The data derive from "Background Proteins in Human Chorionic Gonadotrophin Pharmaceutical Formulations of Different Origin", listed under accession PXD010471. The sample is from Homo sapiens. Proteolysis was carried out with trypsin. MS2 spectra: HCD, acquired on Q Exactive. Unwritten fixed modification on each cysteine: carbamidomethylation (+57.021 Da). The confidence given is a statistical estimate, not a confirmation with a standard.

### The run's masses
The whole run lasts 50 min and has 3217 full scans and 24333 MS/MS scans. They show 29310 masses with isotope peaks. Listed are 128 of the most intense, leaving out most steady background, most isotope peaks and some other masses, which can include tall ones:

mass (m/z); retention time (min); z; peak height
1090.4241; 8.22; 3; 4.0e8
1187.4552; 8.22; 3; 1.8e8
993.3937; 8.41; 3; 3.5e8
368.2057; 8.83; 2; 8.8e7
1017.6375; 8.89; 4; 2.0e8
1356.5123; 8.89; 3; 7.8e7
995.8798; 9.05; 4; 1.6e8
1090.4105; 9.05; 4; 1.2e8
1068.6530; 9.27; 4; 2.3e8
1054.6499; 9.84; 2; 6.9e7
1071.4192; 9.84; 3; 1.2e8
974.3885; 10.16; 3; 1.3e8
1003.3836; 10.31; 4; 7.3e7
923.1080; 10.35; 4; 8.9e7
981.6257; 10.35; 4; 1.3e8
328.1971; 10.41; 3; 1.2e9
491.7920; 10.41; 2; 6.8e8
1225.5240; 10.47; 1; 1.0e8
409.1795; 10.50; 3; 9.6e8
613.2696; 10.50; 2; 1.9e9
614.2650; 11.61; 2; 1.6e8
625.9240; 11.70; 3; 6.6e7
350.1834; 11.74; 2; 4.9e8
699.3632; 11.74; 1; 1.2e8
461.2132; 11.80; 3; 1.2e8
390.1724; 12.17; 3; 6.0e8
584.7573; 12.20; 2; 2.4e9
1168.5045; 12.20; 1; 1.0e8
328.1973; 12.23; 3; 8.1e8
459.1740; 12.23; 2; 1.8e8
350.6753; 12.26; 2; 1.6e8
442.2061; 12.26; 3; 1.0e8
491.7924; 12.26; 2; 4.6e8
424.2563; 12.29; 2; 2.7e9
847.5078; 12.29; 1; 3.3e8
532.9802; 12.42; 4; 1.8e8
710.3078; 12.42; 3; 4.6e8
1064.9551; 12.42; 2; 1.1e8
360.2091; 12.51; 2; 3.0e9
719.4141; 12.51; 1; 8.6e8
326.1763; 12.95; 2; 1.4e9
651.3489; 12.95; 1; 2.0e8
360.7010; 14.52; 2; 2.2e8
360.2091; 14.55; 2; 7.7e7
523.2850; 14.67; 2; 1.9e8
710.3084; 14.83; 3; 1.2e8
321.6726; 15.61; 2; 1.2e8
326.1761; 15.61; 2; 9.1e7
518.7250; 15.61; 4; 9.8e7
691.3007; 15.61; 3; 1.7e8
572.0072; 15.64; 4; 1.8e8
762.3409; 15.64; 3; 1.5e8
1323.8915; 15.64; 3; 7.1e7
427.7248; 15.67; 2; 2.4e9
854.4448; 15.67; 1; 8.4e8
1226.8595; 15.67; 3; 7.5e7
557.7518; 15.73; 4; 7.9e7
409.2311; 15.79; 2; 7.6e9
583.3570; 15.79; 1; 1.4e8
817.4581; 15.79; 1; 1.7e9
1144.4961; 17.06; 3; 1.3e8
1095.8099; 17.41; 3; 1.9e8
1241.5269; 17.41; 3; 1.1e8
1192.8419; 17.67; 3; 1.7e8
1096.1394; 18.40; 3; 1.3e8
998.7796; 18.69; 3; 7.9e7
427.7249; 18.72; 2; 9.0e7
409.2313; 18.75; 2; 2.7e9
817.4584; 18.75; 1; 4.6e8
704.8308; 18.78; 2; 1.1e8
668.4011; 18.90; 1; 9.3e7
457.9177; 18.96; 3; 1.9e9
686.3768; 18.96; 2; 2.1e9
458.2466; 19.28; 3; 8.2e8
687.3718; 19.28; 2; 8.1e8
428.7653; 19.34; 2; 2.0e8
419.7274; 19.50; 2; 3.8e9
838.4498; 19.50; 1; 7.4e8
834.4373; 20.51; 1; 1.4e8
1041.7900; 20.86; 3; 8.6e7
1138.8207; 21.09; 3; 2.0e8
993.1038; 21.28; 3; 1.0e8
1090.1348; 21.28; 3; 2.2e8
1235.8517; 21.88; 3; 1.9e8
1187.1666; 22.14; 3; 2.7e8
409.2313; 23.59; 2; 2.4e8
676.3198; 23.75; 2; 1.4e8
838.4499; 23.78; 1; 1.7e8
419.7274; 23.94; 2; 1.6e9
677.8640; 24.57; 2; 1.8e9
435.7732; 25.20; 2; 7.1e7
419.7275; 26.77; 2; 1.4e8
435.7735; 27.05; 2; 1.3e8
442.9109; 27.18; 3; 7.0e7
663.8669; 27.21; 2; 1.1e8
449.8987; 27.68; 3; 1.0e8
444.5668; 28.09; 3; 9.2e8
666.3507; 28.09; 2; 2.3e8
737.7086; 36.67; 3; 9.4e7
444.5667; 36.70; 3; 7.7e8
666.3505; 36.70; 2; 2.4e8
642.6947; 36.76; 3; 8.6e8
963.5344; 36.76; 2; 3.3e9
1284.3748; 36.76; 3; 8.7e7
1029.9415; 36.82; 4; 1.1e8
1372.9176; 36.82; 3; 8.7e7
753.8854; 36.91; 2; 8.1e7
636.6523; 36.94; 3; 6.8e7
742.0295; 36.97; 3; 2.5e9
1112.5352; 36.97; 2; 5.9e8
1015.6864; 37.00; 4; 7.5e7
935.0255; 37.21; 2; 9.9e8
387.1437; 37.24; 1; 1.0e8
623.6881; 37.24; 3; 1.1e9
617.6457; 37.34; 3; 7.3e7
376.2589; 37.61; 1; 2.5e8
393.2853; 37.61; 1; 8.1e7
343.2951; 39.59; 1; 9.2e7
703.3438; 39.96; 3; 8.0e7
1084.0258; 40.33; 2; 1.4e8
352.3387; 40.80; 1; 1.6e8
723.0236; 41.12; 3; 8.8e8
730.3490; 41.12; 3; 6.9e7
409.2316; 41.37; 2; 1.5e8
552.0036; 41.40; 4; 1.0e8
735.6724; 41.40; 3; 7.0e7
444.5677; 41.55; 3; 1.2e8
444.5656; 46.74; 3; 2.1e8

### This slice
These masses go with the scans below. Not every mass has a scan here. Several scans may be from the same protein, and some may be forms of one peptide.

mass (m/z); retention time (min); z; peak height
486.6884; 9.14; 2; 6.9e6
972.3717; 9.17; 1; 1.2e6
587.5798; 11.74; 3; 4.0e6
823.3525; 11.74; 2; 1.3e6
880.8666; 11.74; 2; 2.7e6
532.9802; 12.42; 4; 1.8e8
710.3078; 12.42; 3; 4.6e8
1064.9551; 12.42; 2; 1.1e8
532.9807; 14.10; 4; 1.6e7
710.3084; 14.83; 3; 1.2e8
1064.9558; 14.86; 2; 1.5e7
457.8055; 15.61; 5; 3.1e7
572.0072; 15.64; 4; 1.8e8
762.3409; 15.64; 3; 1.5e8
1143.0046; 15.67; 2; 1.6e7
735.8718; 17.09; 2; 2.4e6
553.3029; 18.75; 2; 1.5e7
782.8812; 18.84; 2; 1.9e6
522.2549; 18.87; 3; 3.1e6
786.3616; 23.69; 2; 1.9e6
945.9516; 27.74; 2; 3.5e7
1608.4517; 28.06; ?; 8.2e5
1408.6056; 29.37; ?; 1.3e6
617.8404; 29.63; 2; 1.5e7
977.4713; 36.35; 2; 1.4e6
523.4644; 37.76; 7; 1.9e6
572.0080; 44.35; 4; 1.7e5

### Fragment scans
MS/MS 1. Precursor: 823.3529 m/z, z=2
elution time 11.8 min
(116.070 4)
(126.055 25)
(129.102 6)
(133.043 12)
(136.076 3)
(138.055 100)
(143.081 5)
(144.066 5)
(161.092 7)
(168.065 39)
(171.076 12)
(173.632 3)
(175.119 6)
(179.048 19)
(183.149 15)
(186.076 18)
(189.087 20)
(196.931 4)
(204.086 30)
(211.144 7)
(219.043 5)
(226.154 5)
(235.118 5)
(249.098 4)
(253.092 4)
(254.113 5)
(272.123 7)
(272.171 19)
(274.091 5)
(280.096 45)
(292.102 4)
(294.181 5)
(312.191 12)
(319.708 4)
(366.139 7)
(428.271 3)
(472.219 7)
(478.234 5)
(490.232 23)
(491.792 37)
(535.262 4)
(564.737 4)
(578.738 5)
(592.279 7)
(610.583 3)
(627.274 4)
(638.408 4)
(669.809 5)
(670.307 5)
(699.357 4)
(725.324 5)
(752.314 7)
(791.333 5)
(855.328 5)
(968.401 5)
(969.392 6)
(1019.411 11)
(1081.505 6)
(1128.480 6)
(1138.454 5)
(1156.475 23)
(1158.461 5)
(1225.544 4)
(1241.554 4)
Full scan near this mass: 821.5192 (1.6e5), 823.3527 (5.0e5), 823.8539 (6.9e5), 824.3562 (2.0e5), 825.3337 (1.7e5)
Fragment matches:
133.04: imm(C(cam))
161.09: a2+
171.08: b2-H2O+
179.05: y1+
189.09: b2+
272.12: b3-H2O+
280.10: y2+
294.18: PLT-H2O internal
312.19: PLT internal
472.22: y4-H2O+
490.23: y4+
578.74: b11++
725.32: b14-H2O++
1019.41: b10+
1081.51: y10+
1128.48: a11+
1138.45: b11-H2O+
1156.48: b11+
1241.55: y11+
Best hit: STTDCGGPKDHPLTC
Posterior probability: 99%
Not ruled out: none
From: Choriogonadotropin subunit beta variant 2 (CGB2, Q6NT52) (or a close relative)

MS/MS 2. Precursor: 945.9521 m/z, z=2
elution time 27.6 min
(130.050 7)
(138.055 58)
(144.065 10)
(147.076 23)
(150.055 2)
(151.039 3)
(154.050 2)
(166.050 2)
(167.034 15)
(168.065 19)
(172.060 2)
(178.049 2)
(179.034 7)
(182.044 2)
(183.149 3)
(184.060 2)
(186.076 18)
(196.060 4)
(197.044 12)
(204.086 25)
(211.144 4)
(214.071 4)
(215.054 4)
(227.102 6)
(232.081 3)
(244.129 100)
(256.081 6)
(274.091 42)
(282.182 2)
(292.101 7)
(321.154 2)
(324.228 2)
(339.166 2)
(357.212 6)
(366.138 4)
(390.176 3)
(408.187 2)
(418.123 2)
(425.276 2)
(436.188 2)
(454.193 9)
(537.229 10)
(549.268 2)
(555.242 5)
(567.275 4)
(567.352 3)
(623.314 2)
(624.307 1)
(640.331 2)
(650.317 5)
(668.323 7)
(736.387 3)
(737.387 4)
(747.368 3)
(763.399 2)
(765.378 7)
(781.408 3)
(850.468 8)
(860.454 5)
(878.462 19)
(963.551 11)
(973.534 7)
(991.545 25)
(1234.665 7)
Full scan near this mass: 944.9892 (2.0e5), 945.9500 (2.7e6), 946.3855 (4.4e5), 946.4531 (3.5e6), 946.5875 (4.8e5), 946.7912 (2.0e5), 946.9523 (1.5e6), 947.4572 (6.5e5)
Fragment matches:
130.05: y1-NH3+
138.06: ox HexNAc fragment
144.07: ox HexNAc fragment
147.08: y1+
168.07: ox HexNAc-2H2O
183.15: a2+
186.08: ox HexNAc-H2O
204.09: ox HexNAc
211.14: b2+
227.10: y2-NH3+
244.13: y2+
274.09: ox NeuAc-H2O
292.10: ox NeuAc
324.23: PIL internal
339.17: PGPS internal
357.21: y3+
366.14: ox HexHexNAc
425.28: TPIL internal
454.19: PGPSD internal
549.27: b6-H2O+
555.24: PGPSDT internal
567.28: b6+
567.35: y5+
640.33: a7+
650.32: b7-H2O+
668.32: b7+
737.39: a8+
747.37: b8-H2O+
765.38: b8+
850.47: a9+
860.45: b9-H2O+
878.46: b9+
963.55: a10+
973.53: b10-H2O+
991.55: b10+
1234.67: Y0+
Best hit: LPGPSDTPILPQ with O-linked sugar of composition HexNAc1Hex1NeuAc1 (+656.228 Da); the site is not settled
Posterior probability: 90%
Not ruled out: none
From: Choriogonadotropin subunit beta variant 2 (CGB2, Q6NT52) (or a close relative)

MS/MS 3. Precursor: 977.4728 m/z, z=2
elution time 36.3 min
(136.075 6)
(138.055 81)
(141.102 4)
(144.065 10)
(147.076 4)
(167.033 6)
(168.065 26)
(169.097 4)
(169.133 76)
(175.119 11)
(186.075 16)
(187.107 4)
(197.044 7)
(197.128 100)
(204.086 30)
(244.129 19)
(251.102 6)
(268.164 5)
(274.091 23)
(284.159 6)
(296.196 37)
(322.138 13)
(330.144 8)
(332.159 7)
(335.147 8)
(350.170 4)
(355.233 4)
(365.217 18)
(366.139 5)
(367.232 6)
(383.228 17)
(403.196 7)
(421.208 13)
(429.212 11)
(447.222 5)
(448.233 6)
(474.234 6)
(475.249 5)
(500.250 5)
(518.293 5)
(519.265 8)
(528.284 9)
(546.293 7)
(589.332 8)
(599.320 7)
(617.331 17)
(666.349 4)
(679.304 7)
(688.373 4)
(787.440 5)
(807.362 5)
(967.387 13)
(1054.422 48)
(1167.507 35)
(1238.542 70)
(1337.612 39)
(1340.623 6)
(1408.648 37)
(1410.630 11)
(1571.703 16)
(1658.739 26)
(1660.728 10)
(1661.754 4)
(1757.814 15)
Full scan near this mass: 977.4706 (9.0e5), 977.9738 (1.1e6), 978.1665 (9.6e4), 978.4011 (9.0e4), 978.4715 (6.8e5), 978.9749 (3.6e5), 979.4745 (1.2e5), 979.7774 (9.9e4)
Fragment matches:
136.08: imm(Y)
169.10: VS-H2O internal
169.13: a2+
175.12: y1+
187.11: VS internal
197.13: b2+
251.10: SY internal
296.20: b3+
322.14: SYA internal
332.16: VSY-H2O internal
335.15: y2+
350.17: VSY internal
355.23: a4+
365.22: b4-H2O+
383.23: b4+
421.21: VSYA internal
448.23: y3+
518.29: a5+
519.27: y4+
528.28: b5-H2O+
546.29: b5+
589.33: a6+
599.32: b6-H2O+
617.33: b6+
679.30: y5+
787.44: b8+
807.36: y6+
967.39: y7+
1054.42: y8+
1167.51: y9+
1238.54: y10+
1337.61: y11+
1408.65: y12+
1571.70: y13+
1658.74: y14+
1757.81: y15+
Best hit: PVVSYAVALSCQCALCR
Posterior probability: 99%
Not ruled out: none
From: Choriogonadotropin subunit beta variant 2 (CGB2, Q6NT52) (or a close relative)

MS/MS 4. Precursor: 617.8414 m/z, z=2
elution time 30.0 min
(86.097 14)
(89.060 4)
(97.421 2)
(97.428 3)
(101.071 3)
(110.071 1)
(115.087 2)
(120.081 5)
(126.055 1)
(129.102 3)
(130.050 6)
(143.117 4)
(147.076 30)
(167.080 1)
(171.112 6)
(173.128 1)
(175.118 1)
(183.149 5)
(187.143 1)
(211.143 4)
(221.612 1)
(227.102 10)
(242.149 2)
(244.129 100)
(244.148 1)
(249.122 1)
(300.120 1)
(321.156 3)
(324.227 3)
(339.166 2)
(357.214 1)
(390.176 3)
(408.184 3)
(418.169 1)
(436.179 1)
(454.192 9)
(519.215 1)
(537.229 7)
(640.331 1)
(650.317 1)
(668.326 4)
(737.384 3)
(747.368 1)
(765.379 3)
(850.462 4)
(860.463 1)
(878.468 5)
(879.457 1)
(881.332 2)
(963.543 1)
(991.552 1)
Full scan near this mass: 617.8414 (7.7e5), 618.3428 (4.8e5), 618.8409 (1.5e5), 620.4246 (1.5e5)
Fragment matches:
86.10: imm(L/I)
101.07: imm(Q)
130.05: y1-NH3+
147.08: y1+
183.15: a2+
211.14: b2+
227.10: y2-NH3+
244.13: y2+
300.12: PSD internal
324.23: PIL internal
339.17: PGPS internal
357.21: y3+
454.19: PGPSD internal
640.33: a7+
650.32: b7-H2O+
668.33: b7+
737.38: a8+
747.37: b8-H2O+
765.38: b8+
860.46: b9-H2O+
878.47: b9+
991.55: b10+
Best hit: LPGPSDTPILPQ
Posterior probability: 90%
Not ruled out: none
From: Choriogonadotropin subunit beta variant 2 (CGB2, Q6NT52) (or a close relative)

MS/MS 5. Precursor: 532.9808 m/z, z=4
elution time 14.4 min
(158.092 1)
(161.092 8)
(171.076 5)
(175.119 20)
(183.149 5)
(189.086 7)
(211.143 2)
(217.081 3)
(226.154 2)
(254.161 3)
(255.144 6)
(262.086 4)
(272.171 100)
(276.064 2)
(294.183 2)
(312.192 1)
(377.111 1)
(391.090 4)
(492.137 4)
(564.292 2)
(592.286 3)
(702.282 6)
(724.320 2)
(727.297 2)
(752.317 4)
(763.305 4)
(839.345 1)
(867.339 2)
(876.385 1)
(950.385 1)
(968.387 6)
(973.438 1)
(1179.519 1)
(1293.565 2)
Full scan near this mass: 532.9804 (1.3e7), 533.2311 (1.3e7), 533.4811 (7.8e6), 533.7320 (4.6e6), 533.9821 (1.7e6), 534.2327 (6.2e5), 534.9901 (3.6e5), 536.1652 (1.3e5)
Relative to scan 1, this peptide measures about 483.20 Da heavier. Shared peaks include scan 1's b2+. Moved by the same mass: that scan's y2+ to 763.31 (y6+ here), y4+ to 973.44 (y8+ here).
Fragment matches:
158.09: y1-NH3+
161.09: a2+
171.08: b2-H2O+
175.12: y1+
183.15: PL-CO internal
189.09: b2+
211.14: PL internal
217.08: TD internal
226.15: PK internal
254.16: y2-H2O+
255.14: y2-NH3+
262.09: TC internal
272.17: y2+
276.06: DC internal
294.18: PLT-H2O internal
312.19: PLT internal
377.11: TDC internal
391.09: CDD internal
492.14: TCDD internal
763.31: y6+
876.39: y7+
973.44: y8+
Best hit: STTDCGGPKDHPLTCDDPR
Posterior probability: 90%
Not ruled out: none
From: Choriogonadotropin subunit beta variant 2 (CGB2, Q6NT52) (or a close relative)

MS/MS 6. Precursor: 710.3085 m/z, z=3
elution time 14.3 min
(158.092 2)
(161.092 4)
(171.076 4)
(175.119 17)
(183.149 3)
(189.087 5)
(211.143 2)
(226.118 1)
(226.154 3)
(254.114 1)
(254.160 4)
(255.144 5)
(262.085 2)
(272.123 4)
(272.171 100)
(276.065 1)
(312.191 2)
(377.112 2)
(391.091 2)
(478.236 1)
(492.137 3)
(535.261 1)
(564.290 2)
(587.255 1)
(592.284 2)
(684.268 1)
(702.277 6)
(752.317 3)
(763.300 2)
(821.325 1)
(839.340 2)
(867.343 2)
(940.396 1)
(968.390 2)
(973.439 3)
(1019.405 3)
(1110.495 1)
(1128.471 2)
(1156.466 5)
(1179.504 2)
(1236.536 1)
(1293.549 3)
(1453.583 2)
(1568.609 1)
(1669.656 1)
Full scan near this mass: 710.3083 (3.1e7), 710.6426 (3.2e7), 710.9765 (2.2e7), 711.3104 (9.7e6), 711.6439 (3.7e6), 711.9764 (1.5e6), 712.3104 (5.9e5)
The same neutral mass as scan 5, in a different charge state and at about the same time. Recurring here: that scan's b2+, y1+, y2+, y6+ and y8+.
Fragment matches:
158.09: y1-NH3+
161.09: a2+
171.08: b2-H2O+
175.12: y1+
183.15: PL-CO internal
189.09: b2+
211.14: PL internal
226.15: PK internal
254.16: y2-H2O+
255.14: y2-NH3+
262.09: TC internal
272.12: b3-H2O+
272.17: y2+
276.07: DC internal
312.19: PLT internal
377.11: TDC internal
391.09: CDD internal
478.24: PKDH internal
492.14: TCDD internal
702.28: PLTCDD internal
763.30: y6+
973.44: y8+
1019.41: b10+
1110.50: y9+
1128.47: a11+
1156.47: b11+
Best hit: STTDCGGPKDHPLTCDDPR
Posterior probability: 90%
Not ruled out: none
From: Choriogonadotropin subunit beta variant 2 (CGB2, Q6NT52) (or a close relative)

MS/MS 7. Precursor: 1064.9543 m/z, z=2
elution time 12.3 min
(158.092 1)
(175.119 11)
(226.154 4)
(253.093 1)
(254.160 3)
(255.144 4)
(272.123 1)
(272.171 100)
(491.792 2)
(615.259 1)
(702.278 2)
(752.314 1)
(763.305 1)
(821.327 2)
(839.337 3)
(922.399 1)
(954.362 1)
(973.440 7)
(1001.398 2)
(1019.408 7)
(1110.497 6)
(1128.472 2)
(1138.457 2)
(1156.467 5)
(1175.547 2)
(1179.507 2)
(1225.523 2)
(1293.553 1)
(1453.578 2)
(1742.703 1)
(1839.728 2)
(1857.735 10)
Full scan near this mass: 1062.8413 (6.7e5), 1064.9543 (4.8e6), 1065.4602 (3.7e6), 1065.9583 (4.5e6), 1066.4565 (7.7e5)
The same neutral mass as scan 5, at another charge, but 2 min earlier. Shared peaks include that scan's y1+, y2+, y6+ and y8+.
Fragment matches:
158.09: y1-NH3+
175.12: y1+
226.15: PK internal
253.09: DH internal
254.16: y2-H2O+
255.14: y2-NH3+
272.12: b3-H2O+
272.17: y2+
702.28: PLTCDD internal
763.31: y6+
973.44: y8+
1001.40: b10-H2O+
1019.41: b10+
1110.50: y9+
1128.47: a11+
1138.46: b11-H2O+
1156.47: b11+
1225.52: y10+
1742.70: b16+
1839.73: b17-H2O+
1857.74: b17+
Best hit: STTDCGGPKDHPLTCDDPR
Posterior probability: 90%
Not ruled out: none
From: Choriogonadotropin subunit beta variant 2 (CGB2, Q6NT52) (or a close relative)

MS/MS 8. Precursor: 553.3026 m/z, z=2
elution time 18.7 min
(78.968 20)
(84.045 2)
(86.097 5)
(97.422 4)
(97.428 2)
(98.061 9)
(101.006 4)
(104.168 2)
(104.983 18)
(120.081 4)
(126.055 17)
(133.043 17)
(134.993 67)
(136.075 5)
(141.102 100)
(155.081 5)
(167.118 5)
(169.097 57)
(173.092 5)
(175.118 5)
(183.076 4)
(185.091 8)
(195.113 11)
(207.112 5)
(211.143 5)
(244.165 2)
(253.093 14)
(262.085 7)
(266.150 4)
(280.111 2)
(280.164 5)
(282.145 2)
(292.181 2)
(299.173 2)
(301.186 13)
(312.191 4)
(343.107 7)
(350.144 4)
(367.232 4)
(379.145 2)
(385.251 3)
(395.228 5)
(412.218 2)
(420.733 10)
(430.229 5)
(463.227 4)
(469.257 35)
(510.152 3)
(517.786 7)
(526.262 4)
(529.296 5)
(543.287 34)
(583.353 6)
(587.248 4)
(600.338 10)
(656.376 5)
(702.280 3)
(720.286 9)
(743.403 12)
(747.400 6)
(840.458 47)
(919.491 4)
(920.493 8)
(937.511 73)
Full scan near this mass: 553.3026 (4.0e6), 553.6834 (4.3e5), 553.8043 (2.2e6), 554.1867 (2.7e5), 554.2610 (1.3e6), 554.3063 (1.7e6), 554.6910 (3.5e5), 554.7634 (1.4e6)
Fragment matches:
86.10: imm(L/I)
141.10: a2+
167.12: PP-CO internal
169.10: b2+
175.12: y1+
185.09: PS internal
195.11: PP internal
211.14: LP internal
266.15: b3+
282.15: PPS internal
395.23: PPSL internal
412.22: y8-NH3++
420.73: y8++
469.26: y9++
517.79: y10++
526.26: y5-NH3+
543.29: y5+
656.38: y6+
743.40: y7+
747.40: b8+
840.46: y8+
919.49: y9-H2O+
937.51: y9+
Best hit: APPPSLPSPSR
Posterior probability: 99%
Not ruled out: none
From: Choriogonadotropin subunit beta variant 2 (CGB2, Q6NT52) (or a close relative)

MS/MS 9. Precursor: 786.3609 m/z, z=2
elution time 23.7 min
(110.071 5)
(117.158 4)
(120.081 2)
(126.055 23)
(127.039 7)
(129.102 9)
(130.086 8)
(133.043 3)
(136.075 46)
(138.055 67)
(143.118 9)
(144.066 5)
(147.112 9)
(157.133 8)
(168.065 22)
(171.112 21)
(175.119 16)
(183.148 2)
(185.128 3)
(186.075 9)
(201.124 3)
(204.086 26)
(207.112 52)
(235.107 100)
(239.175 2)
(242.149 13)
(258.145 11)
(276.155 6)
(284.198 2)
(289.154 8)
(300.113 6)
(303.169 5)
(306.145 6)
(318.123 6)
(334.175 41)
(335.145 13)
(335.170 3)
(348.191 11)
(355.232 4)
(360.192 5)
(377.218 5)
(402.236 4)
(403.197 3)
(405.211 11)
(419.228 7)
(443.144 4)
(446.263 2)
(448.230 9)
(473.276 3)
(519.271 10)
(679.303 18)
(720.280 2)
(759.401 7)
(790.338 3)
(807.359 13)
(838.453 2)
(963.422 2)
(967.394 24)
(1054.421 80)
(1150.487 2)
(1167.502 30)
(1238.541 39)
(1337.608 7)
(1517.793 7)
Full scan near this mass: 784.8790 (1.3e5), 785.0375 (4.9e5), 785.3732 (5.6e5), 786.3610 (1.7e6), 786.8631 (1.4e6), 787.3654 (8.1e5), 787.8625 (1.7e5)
Compared with scan 3, the neutral mass is about 382.22 Da lighter. The peaks in common include scan 3's y4+, y5+, y6+, y7+, y8+, y9+, y10+ and y11+. Shifted by that mass: scan 3's b6+ to 235.11 (b2+ here), b8+ to 405.21 (b4+ here).
Fragment matches:
133.04: imm(C(cam))
136.08: imm(Y)
143.12: AV-CO internal
157.13: AL-CO internal
171.11: AV internal
175.12: y1+
185.13: AL internal
201.12: LS internal
207.11: a2+
235.11: b2+
242.15: AVA internal
284.20: VAL internal
318.12: y2-NH3+
334.18: b3+
335.15: y2+
355.23: AVAL internal
377.22: a4+
405.21: b4+
448.23: y3+
519.27: y4+
679.30: y5+
790.34: y6-NH3+
807.36: y6+
967.39: y7+
1054.42: y8+
1150.49: y9-NH3+
1167.50: y9+
1238.54: y10+
1337.61: y11+
Best hit: YAVALSCQCALCR
Posterior probability: 99%
Not ruled out: none
From: Choriogonadotropin subunit beta variant 2 (CGB2, Q6NT52) (or a close relative)

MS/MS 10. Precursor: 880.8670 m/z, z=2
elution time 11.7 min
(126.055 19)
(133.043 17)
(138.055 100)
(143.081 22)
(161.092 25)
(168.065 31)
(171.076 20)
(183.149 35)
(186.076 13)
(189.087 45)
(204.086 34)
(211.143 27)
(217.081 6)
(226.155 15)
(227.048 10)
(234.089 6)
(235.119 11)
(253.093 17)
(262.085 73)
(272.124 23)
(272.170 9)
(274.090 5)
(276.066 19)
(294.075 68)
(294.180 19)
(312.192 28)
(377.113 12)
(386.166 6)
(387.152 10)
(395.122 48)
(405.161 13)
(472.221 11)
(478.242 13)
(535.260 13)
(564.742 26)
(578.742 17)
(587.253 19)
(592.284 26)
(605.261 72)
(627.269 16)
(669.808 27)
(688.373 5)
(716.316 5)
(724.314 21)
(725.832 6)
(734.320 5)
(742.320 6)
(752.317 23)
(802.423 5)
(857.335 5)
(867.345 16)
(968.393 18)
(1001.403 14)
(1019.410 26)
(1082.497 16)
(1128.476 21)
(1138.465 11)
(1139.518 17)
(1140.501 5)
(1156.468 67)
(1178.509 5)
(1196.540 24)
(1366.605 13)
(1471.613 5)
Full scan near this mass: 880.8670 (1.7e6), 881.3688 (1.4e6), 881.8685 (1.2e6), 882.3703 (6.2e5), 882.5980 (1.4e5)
Against scan 1, this peptide measures about 115.03 Da heavier. The two peak together, so the shorter may have broken off the longer in the ion source. Recurring here: that scan's b2+, b10+, b11+ and b11++. Shifted by that mass: that scan's y1+ to 294.08 (y2+ here), y2+ to 395.12 (y3+ here), y4+ to 605.26 (y5+ here), y10+ to 1196.54 (y11+ here).
Fragment matches:
133.04: imm(C(cam))
161.09: a2+
171.08: b2-H2O+
183.15: PL-CO internal
189.09: b2+
211.14: PL internal
217.08: TD internal
226.16: PK internal
234.09: TC-CO internal
235.12: HP internal
253.09: DH internal
262.09: TC internal
272.12: b3-H2O+
276.07: y2-H2O+
294.08: y2+
294.18: PLT-H2O internal
312.19: PLT internal
377.11: y3-H2O+
387.15: b4-H2O+
395.12: y3+
405.16: b4+
472.22: PLTC internal
478.24: PKDH internal
578.74: b11++
587.25: y5-H2O+
605.26: y5+
627.27: b12++
688.37: PKDHPL internal
724.31: y6-H2O+
734.32: b14++
742.32: y6+
857.34: y7+
1001.40: b10-H2O+
1019.41: b10+
1082.50: y9+
1128.48: a11+
1138.47: b11-H2O+
1139.52: y10+
1156.47: b11+
1178.51: y11-H2O+
1196.54: y11+
1366.61: b13+
1471.61: y13+
Best hit: STTDCGGPKDHPLTCD
Posterior probability: 99%
Not ruled out: none
From: Choriogonadotropin subunit beta variant 2 (CGB2, Q6NT52) (or a close relative)

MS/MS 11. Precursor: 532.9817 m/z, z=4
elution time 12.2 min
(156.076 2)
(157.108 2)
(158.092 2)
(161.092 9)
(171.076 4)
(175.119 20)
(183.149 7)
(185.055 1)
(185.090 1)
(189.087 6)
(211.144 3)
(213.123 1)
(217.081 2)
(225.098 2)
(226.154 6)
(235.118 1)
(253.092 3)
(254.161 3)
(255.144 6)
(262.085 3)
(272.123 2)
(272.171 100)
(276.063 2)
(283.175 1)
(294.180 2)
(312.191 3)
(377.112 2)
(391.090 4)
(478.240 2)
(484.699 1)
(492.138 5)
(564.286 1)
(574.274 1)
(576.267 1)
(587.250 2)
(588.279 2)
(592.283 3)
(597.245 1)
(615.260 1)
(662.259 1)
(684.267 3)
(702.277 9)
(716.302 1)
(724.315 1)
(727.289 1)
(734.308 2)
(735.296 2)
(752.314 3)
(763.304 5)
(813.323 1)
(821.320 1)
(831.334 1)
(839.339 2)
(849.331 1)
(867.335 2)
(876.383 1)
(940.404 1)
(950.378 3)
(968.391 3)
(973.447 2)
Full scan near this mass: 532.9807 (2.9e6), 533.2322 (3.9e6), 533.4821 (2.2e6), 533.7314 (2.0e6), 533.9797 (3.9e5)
The same precursor as scan 5, but 2 min earlier. Recurring here: scan 5's b2+, y1+, y2+, y6+, y7+ and y8+.
Fragment matches:
157.11: y1-H2O+
158.09: y1-NH3+
161.09: a2+
171.08: b2-H2O+
175.12: y1+
183.15: PL-CO internal
189.09: b2+
211.14: PL internal
217.08: TD internal
225.10: DH-CO internal
226.15: PK internal
235.12: HP internal
253.09: DH internal
254.16: y2-H2O+
255.14: y2-NH3+
262.09: TC internal
272.12: b3-H2O+
272.17: y2+
276.06: DC internal
283.18: GPK internal
294.18: PLT-H2O internal
312.19: PLT internal
377.11: TDC internal
391.09: CDD internal
478.24: PKDH internal
492.14: TCDD internal
587.25: PLTCD internal
662.26: y5+
702.28: PLTCDD internal
763.30: y6+
876.38: y7+
973.45: y8+
Best hit: STTDCGGPKDHPLTCDDPR
Posterior probability: 90%
Not ruled out: none
From: Choriogonadotropin subunit beta variant 2 (CGB2, Q6NT52) (or a close relative)

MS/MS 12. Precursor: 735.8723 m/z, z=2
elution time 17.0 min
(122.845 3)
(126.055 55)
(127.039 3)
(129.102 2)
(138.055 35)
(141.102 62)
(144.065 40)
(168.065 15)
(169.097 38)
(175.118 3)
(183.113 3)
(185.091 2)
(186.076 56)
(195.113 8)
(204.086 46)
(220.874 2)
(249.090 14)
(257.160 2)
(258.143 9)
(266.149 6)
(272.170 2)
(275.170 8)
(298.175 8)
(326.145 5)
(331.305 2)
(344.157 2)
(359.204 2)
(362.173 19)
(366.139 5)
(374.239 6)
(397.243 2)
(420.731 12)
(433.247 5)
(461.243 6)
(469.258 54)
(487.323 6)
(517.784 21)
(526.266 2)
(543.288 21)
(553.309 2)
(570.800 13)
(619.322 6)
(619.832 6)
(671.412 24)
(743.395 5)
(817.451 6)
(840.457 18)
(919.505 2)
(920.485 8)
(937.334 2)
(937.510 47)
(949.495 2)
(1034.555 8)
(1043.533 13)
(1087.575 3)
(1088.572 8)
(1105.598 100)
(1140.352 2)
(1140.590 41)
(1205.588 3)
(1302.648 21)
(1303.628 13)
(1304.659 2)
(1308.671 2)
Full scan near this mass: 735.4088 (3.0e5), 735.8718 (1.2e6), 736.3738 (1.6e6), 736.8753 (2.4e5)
Fragment matches:
138.06: ox HexNAc fragment
141.10: a2+
144.07: ox HexNAc fragment
168.07: ox HexNAc-2H2O
169.10: b2+
175.12: y1+
185.09: PS internal
186.08: ox HexNAc-H2O
195.11: PP internal
204.09: ox HexNAc
266.15: b3+
298.18: PSL internal
359.20: y3+
366.14: ox HexHexNAc
420.73: y8++
469.26: y9++
517.78: y10++
526.27: y5-NH3+
543.29: y5+
743.40: y7+
840.46: y8+
919.51: y9-H2O+
920.49: y9-NH3+
937.51: y9+
1034.56: y10+
1105.60: Y0+
1308.67: Y1+
Best hit: APPPSLPSPSR and O-linked sugar of composition HexNAc1Hex1 (+365.132 Da), position not fixed by the fragments
Posterior probability: 90%
Not ruled out: none
From: Choriogonadotropin subunit beta variant 2 (CGB2, Q6NT52) (or a close relative)

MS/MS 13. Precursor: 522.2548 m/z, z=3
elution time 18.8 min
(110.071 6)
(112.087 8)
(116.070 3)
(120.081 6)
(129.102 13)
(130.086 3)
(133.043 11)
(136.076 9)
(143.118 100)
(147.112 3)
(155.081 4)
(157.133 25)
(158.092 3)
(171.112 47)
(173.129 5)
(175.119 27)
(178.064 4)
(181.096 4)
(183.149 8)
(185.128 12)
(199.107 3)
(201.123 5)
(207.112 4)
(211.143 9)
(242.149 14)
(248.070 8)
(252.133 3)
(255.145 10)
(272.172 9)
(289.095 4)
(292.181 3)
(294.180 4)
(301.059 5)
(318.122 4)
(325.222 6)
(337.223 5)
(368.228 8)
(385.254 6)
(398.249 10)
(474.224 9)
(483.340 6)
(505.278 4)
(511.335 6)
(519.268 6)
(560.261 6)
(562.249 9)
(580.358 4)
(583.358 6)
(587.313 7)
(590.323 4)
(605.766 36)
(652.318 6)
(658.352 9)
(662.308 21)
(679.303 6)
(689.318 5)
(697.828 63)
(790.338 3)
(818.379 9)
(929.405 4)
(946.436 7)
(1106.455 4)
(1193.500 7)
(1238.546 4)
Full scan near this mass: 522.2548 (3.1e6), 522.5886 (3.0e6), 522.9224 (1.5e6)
Fragment matches:
112.09: imm(R-NH3)
133.04: imm(C(cam))
143.12: a2+
157.13: AL-CO internal
158.09: y1-NH3+
171.11: b2+
173.13: LS-CO internal
175.12: y1+
185.13: AL internal
201.12: LS internal
242.15: b3+
248.07: SC internal
289.10: CQ internal
337.22: b4-H2O+
474.22: y3-NH3+
562.25: y8++
587.31: y4-NH3+
605.77: y9++
658.35: y5-NH3+
662.31: y10++
689.32: y11-NH3++
697.83: y11++
818.38: y6-NH3+
946.44: y7-NH3+
1106.46: y8-NH3+
1193.50: y9-NH3+
Best hit: AVALSCQCALCRR
Posterior probability: 90%
Not ruled out: none
From: Choriogonadotropin subunit beta variant 2 (CGB2, Q6NT52) (or a close relative)

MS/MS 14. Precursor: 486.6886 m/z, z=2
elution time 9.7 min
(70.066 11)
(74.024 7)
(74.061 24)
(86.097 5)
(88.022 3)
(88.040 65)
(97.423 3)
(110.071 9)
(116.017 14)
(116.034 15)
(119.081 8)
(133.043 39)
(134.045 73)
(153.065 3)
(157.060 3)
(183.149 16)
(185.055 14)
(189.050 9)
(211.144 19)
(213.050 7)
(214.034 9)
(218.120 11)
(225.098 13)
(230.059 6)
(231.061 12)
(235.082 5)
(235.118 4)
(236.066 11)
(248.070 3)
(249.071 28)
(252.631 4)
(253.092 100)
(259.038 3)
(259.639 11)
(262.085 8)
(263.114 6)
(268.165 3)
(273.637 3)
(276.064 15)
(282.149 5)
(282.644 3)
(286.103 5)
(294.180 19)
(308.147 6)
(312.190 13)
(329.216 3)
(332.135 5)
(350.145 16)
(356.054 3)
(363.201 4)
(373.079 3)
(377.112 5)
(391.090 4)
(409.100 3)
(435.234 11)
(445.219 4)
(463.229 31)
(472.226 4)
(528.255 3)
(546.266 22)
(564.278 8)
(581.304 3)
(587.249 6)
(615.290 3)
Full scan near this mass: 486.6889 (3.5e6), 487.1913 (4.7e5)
Fragment matches:
70.07: imm(P)
74.06: imm(T)
86.10: imm(L/I)
88.04: a1+
110.07: imm(H)
116.03: y1-H2O+
133.04: imm(C(cam))
134.05: y1+
183.15: PL-CO internal
211.14: PL internal
225.10: a2+
231.06: y2-H2O+
235.08: b2-H2O+
235.12: HP internal
248.07: CD-CO internal
249.07: y2+
253.09: b2+
262.09: TC internal
273.64: b5-H2O++
276.06: CD internal
282.64: b5++
294.18: PLT-H2O internal
312.19: PLT internal
332.14: b3-H2O+
350.15: b3+
377.11: TCD internal
391.09: y3-H2O+
409.10: y3+
435.23: a4+
445.22: b4-H2O+
463.23: b4+
546.27: b5-H2O+
564.28: b5+
587.25: PLTCD internal
Best hit: DHPLTCDD
Posterior probability: 99%
Not ruled out: none
From: Choriogonadotropin subunit beta variant 2 (CGB2, Q6NT52) (or a close relative)

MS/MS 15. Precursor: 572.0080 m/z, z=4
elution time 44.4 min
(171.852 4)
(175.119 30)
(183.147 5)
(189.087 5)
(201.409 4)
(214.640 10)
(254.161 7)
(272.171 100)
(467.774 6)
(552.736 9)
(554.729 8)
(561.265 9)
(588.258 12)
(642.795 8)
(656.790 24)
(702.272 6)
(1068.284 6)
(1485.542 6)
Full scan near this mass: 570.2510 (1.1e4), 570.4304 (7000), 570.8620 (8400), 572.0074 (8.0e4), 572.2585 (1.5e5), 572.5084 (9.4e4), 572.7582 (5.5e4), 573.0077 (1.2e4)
Fragment matches:
175.12: y1+
189.09: ST internal
254.16: y2-H2O+
272.17: y2+
561.27: b5+
588.26: b11++
656.79: b12++
702.27: PLTCDD internal
Best hit: RSTTDCGGPKDHPLTCDDPR
Posterior probability: 90%
Not ruled out: none
From: Choriogonadotropin subunit beta variant 2 (CGB2, Q6NT52) (or a close relative)

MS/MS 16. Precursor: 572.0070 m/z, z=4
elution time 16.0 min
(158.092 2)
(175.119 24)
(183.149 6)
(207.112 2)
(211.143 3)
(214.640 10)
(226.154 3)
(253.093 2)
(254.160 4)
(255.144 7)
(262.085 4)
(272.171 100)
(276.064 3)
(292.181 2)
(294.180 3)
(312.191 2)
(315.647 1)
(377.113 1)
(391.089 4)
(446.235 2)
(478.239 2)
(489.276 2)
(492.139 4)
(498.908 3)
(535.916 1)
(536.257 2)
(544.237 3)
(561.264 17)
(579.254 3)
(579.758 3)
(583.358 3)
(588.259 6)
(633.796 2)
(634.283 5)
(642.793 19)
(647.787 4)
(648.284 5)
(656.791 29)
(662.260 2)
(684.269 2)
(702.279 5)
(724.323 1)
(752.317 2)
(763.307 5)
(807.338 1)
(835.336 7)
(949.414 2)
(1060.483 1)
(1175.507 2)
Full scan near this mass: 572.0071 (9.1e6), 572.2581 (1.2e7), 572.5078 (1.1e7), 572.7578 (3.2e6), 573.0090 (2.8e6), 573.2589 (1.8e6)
The same precursor as scan 15, but 28 min earlier. The peaks in common include that scan's b5+, b11++, b12++, y1+ and y2+.
Fragment matches:
158.09: y1-NH3+
175.12: y1+
183.15: PL-CO internal
211.14: PL internal
226.15: PK internal
253.09: DH internal
254.16: y2-H2O+
255.14: y2-NH3+
262.09: TC internal
272.17: y2+
276.06: DC internal
294.18: PLT-H2O internal
312.19: PLT internal
377.11: TDC internal
391.09: CDD internal
446.24: b4+
478.24: PKDH internal
492.14: TCDD internal
544.24: b5-NH3+
561.26: b5+
579.25: b11-H2O++
579.76: b11-H2O++ M+1
588.26: b11++
647.79: b12-H2O++
648.28: b12-NH3++
656.79: b12++
662.26: y5+
702.28: PLTCDD internal
763.31: y6+
807.34: a8+
835.34: b8+
1060.48: b10+
1175.51: b11+
Best hit: RSTTDCGGPKDHPLTCDDPR
Posterior probability: 99%
Not ruled out: none
From: Choriogonadotropin subunit beta variant 2 (CGB2, Q6NT52) (or a close relative)

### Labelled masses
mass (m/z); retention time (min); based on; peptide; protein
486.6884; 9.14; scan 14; DHPLTCDD; CGB2 (or a close relative)
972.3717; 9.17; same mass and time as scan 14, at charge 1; DHPLTCDD; CGB2 (or a close relative)
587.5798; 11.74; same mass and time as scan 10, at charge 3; STTDCGGPKDHPLTCD; CGB2 (or a close relative)
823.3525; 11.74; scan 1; STTDCGGPKDHPLTC; CGB2 (or a close relative)
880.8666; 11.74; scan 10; STTDCGGPKDHPLTCD; CGB2 (or a close relative)
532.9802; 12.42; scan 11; STTDCGGPKDHPLTCDDPR; CGB2 (or a close relative)
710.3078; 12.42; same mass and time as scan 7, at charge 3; STTDCGGPKDHPLTCDDPR; CGB2 (or a close relative)
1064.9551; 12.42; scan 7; STTDCGGPKDHPLTCDDPR; CGB2 (or a close relative)
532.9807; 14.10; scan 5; STTDCGGPKDHPLTCDDPR; CGB2 (or a close relative)
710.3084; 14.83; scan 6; STTDCGGPKDHPLTCDDPR; CGB2 (or a close relative)
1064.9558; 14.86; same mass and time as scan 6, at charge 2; STTDCGGPKDHPLTCDDPR; CGB2 (or a close relative)
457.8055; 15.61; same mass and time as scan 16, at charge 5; RSTTDCGGPKDHPLTCDDPR; CGB2 (or a close relative)
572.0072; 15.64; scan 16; RSTTDCGGPKDHPLTCDDPR; CGB2 (or a close relative)
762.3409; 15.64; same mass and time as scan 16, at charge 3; RSTTDCGGPKDHPLTCDDPR; CGB2 (or a close relative)
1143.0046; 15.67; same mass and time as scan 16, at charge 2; RSTTDCGGPKDHPLTCDDPR; CGB2 (or a close relative)
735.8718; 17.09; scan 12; APPPSLPSPSR plus O-linked sugar of composition HexNAc1Hex1 (+365.132 Da), site not determined; CGB2 (or a close relative)
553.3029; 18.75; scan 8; APPPSLPSPSR; CGB2 (or a close relative)
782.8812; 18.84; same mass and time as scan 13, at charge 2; AVALSCQCALCRR; CGB2 (or a close relative)
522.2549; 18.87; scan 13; AVALSCQCALCRR; CGB2 (or a close relative)
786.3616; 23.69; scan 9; YAVALSCQCALCR; CGB2 (or a close relative)
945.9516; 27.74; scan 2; LPGPSDTPILPQ + O-linked sugar of composition HexNAc1Hex1NeuAc1 (+656.228 Da) (site open); CGB2 (or a close relative)
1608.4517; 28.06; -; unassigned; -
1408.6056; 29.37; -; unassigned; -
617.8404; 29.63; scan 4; LPGPSDTPILPQ; CGB2 (or a close relative)
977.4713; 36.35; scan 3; PVVSYAVALSCQCALCR; CGB2 (or a close relative)
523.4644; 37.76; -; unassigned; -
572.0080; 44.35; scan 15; RSTTDCGGPKDHPLTCDDPR; CGB2 (or a close relative)

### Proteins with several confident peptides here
- Scans 1, 2, 3, 4, 5, 6, 7, 8, 9, 10, 11, 12, 13, 14, 15 and 16: 10 peptides of Choriogonadotropin subunit beta variant 2 (CGB2, Q6NT52). These scans cover residues 96-132 and 141-163 of its 163 residues. Each could also come from a close relative.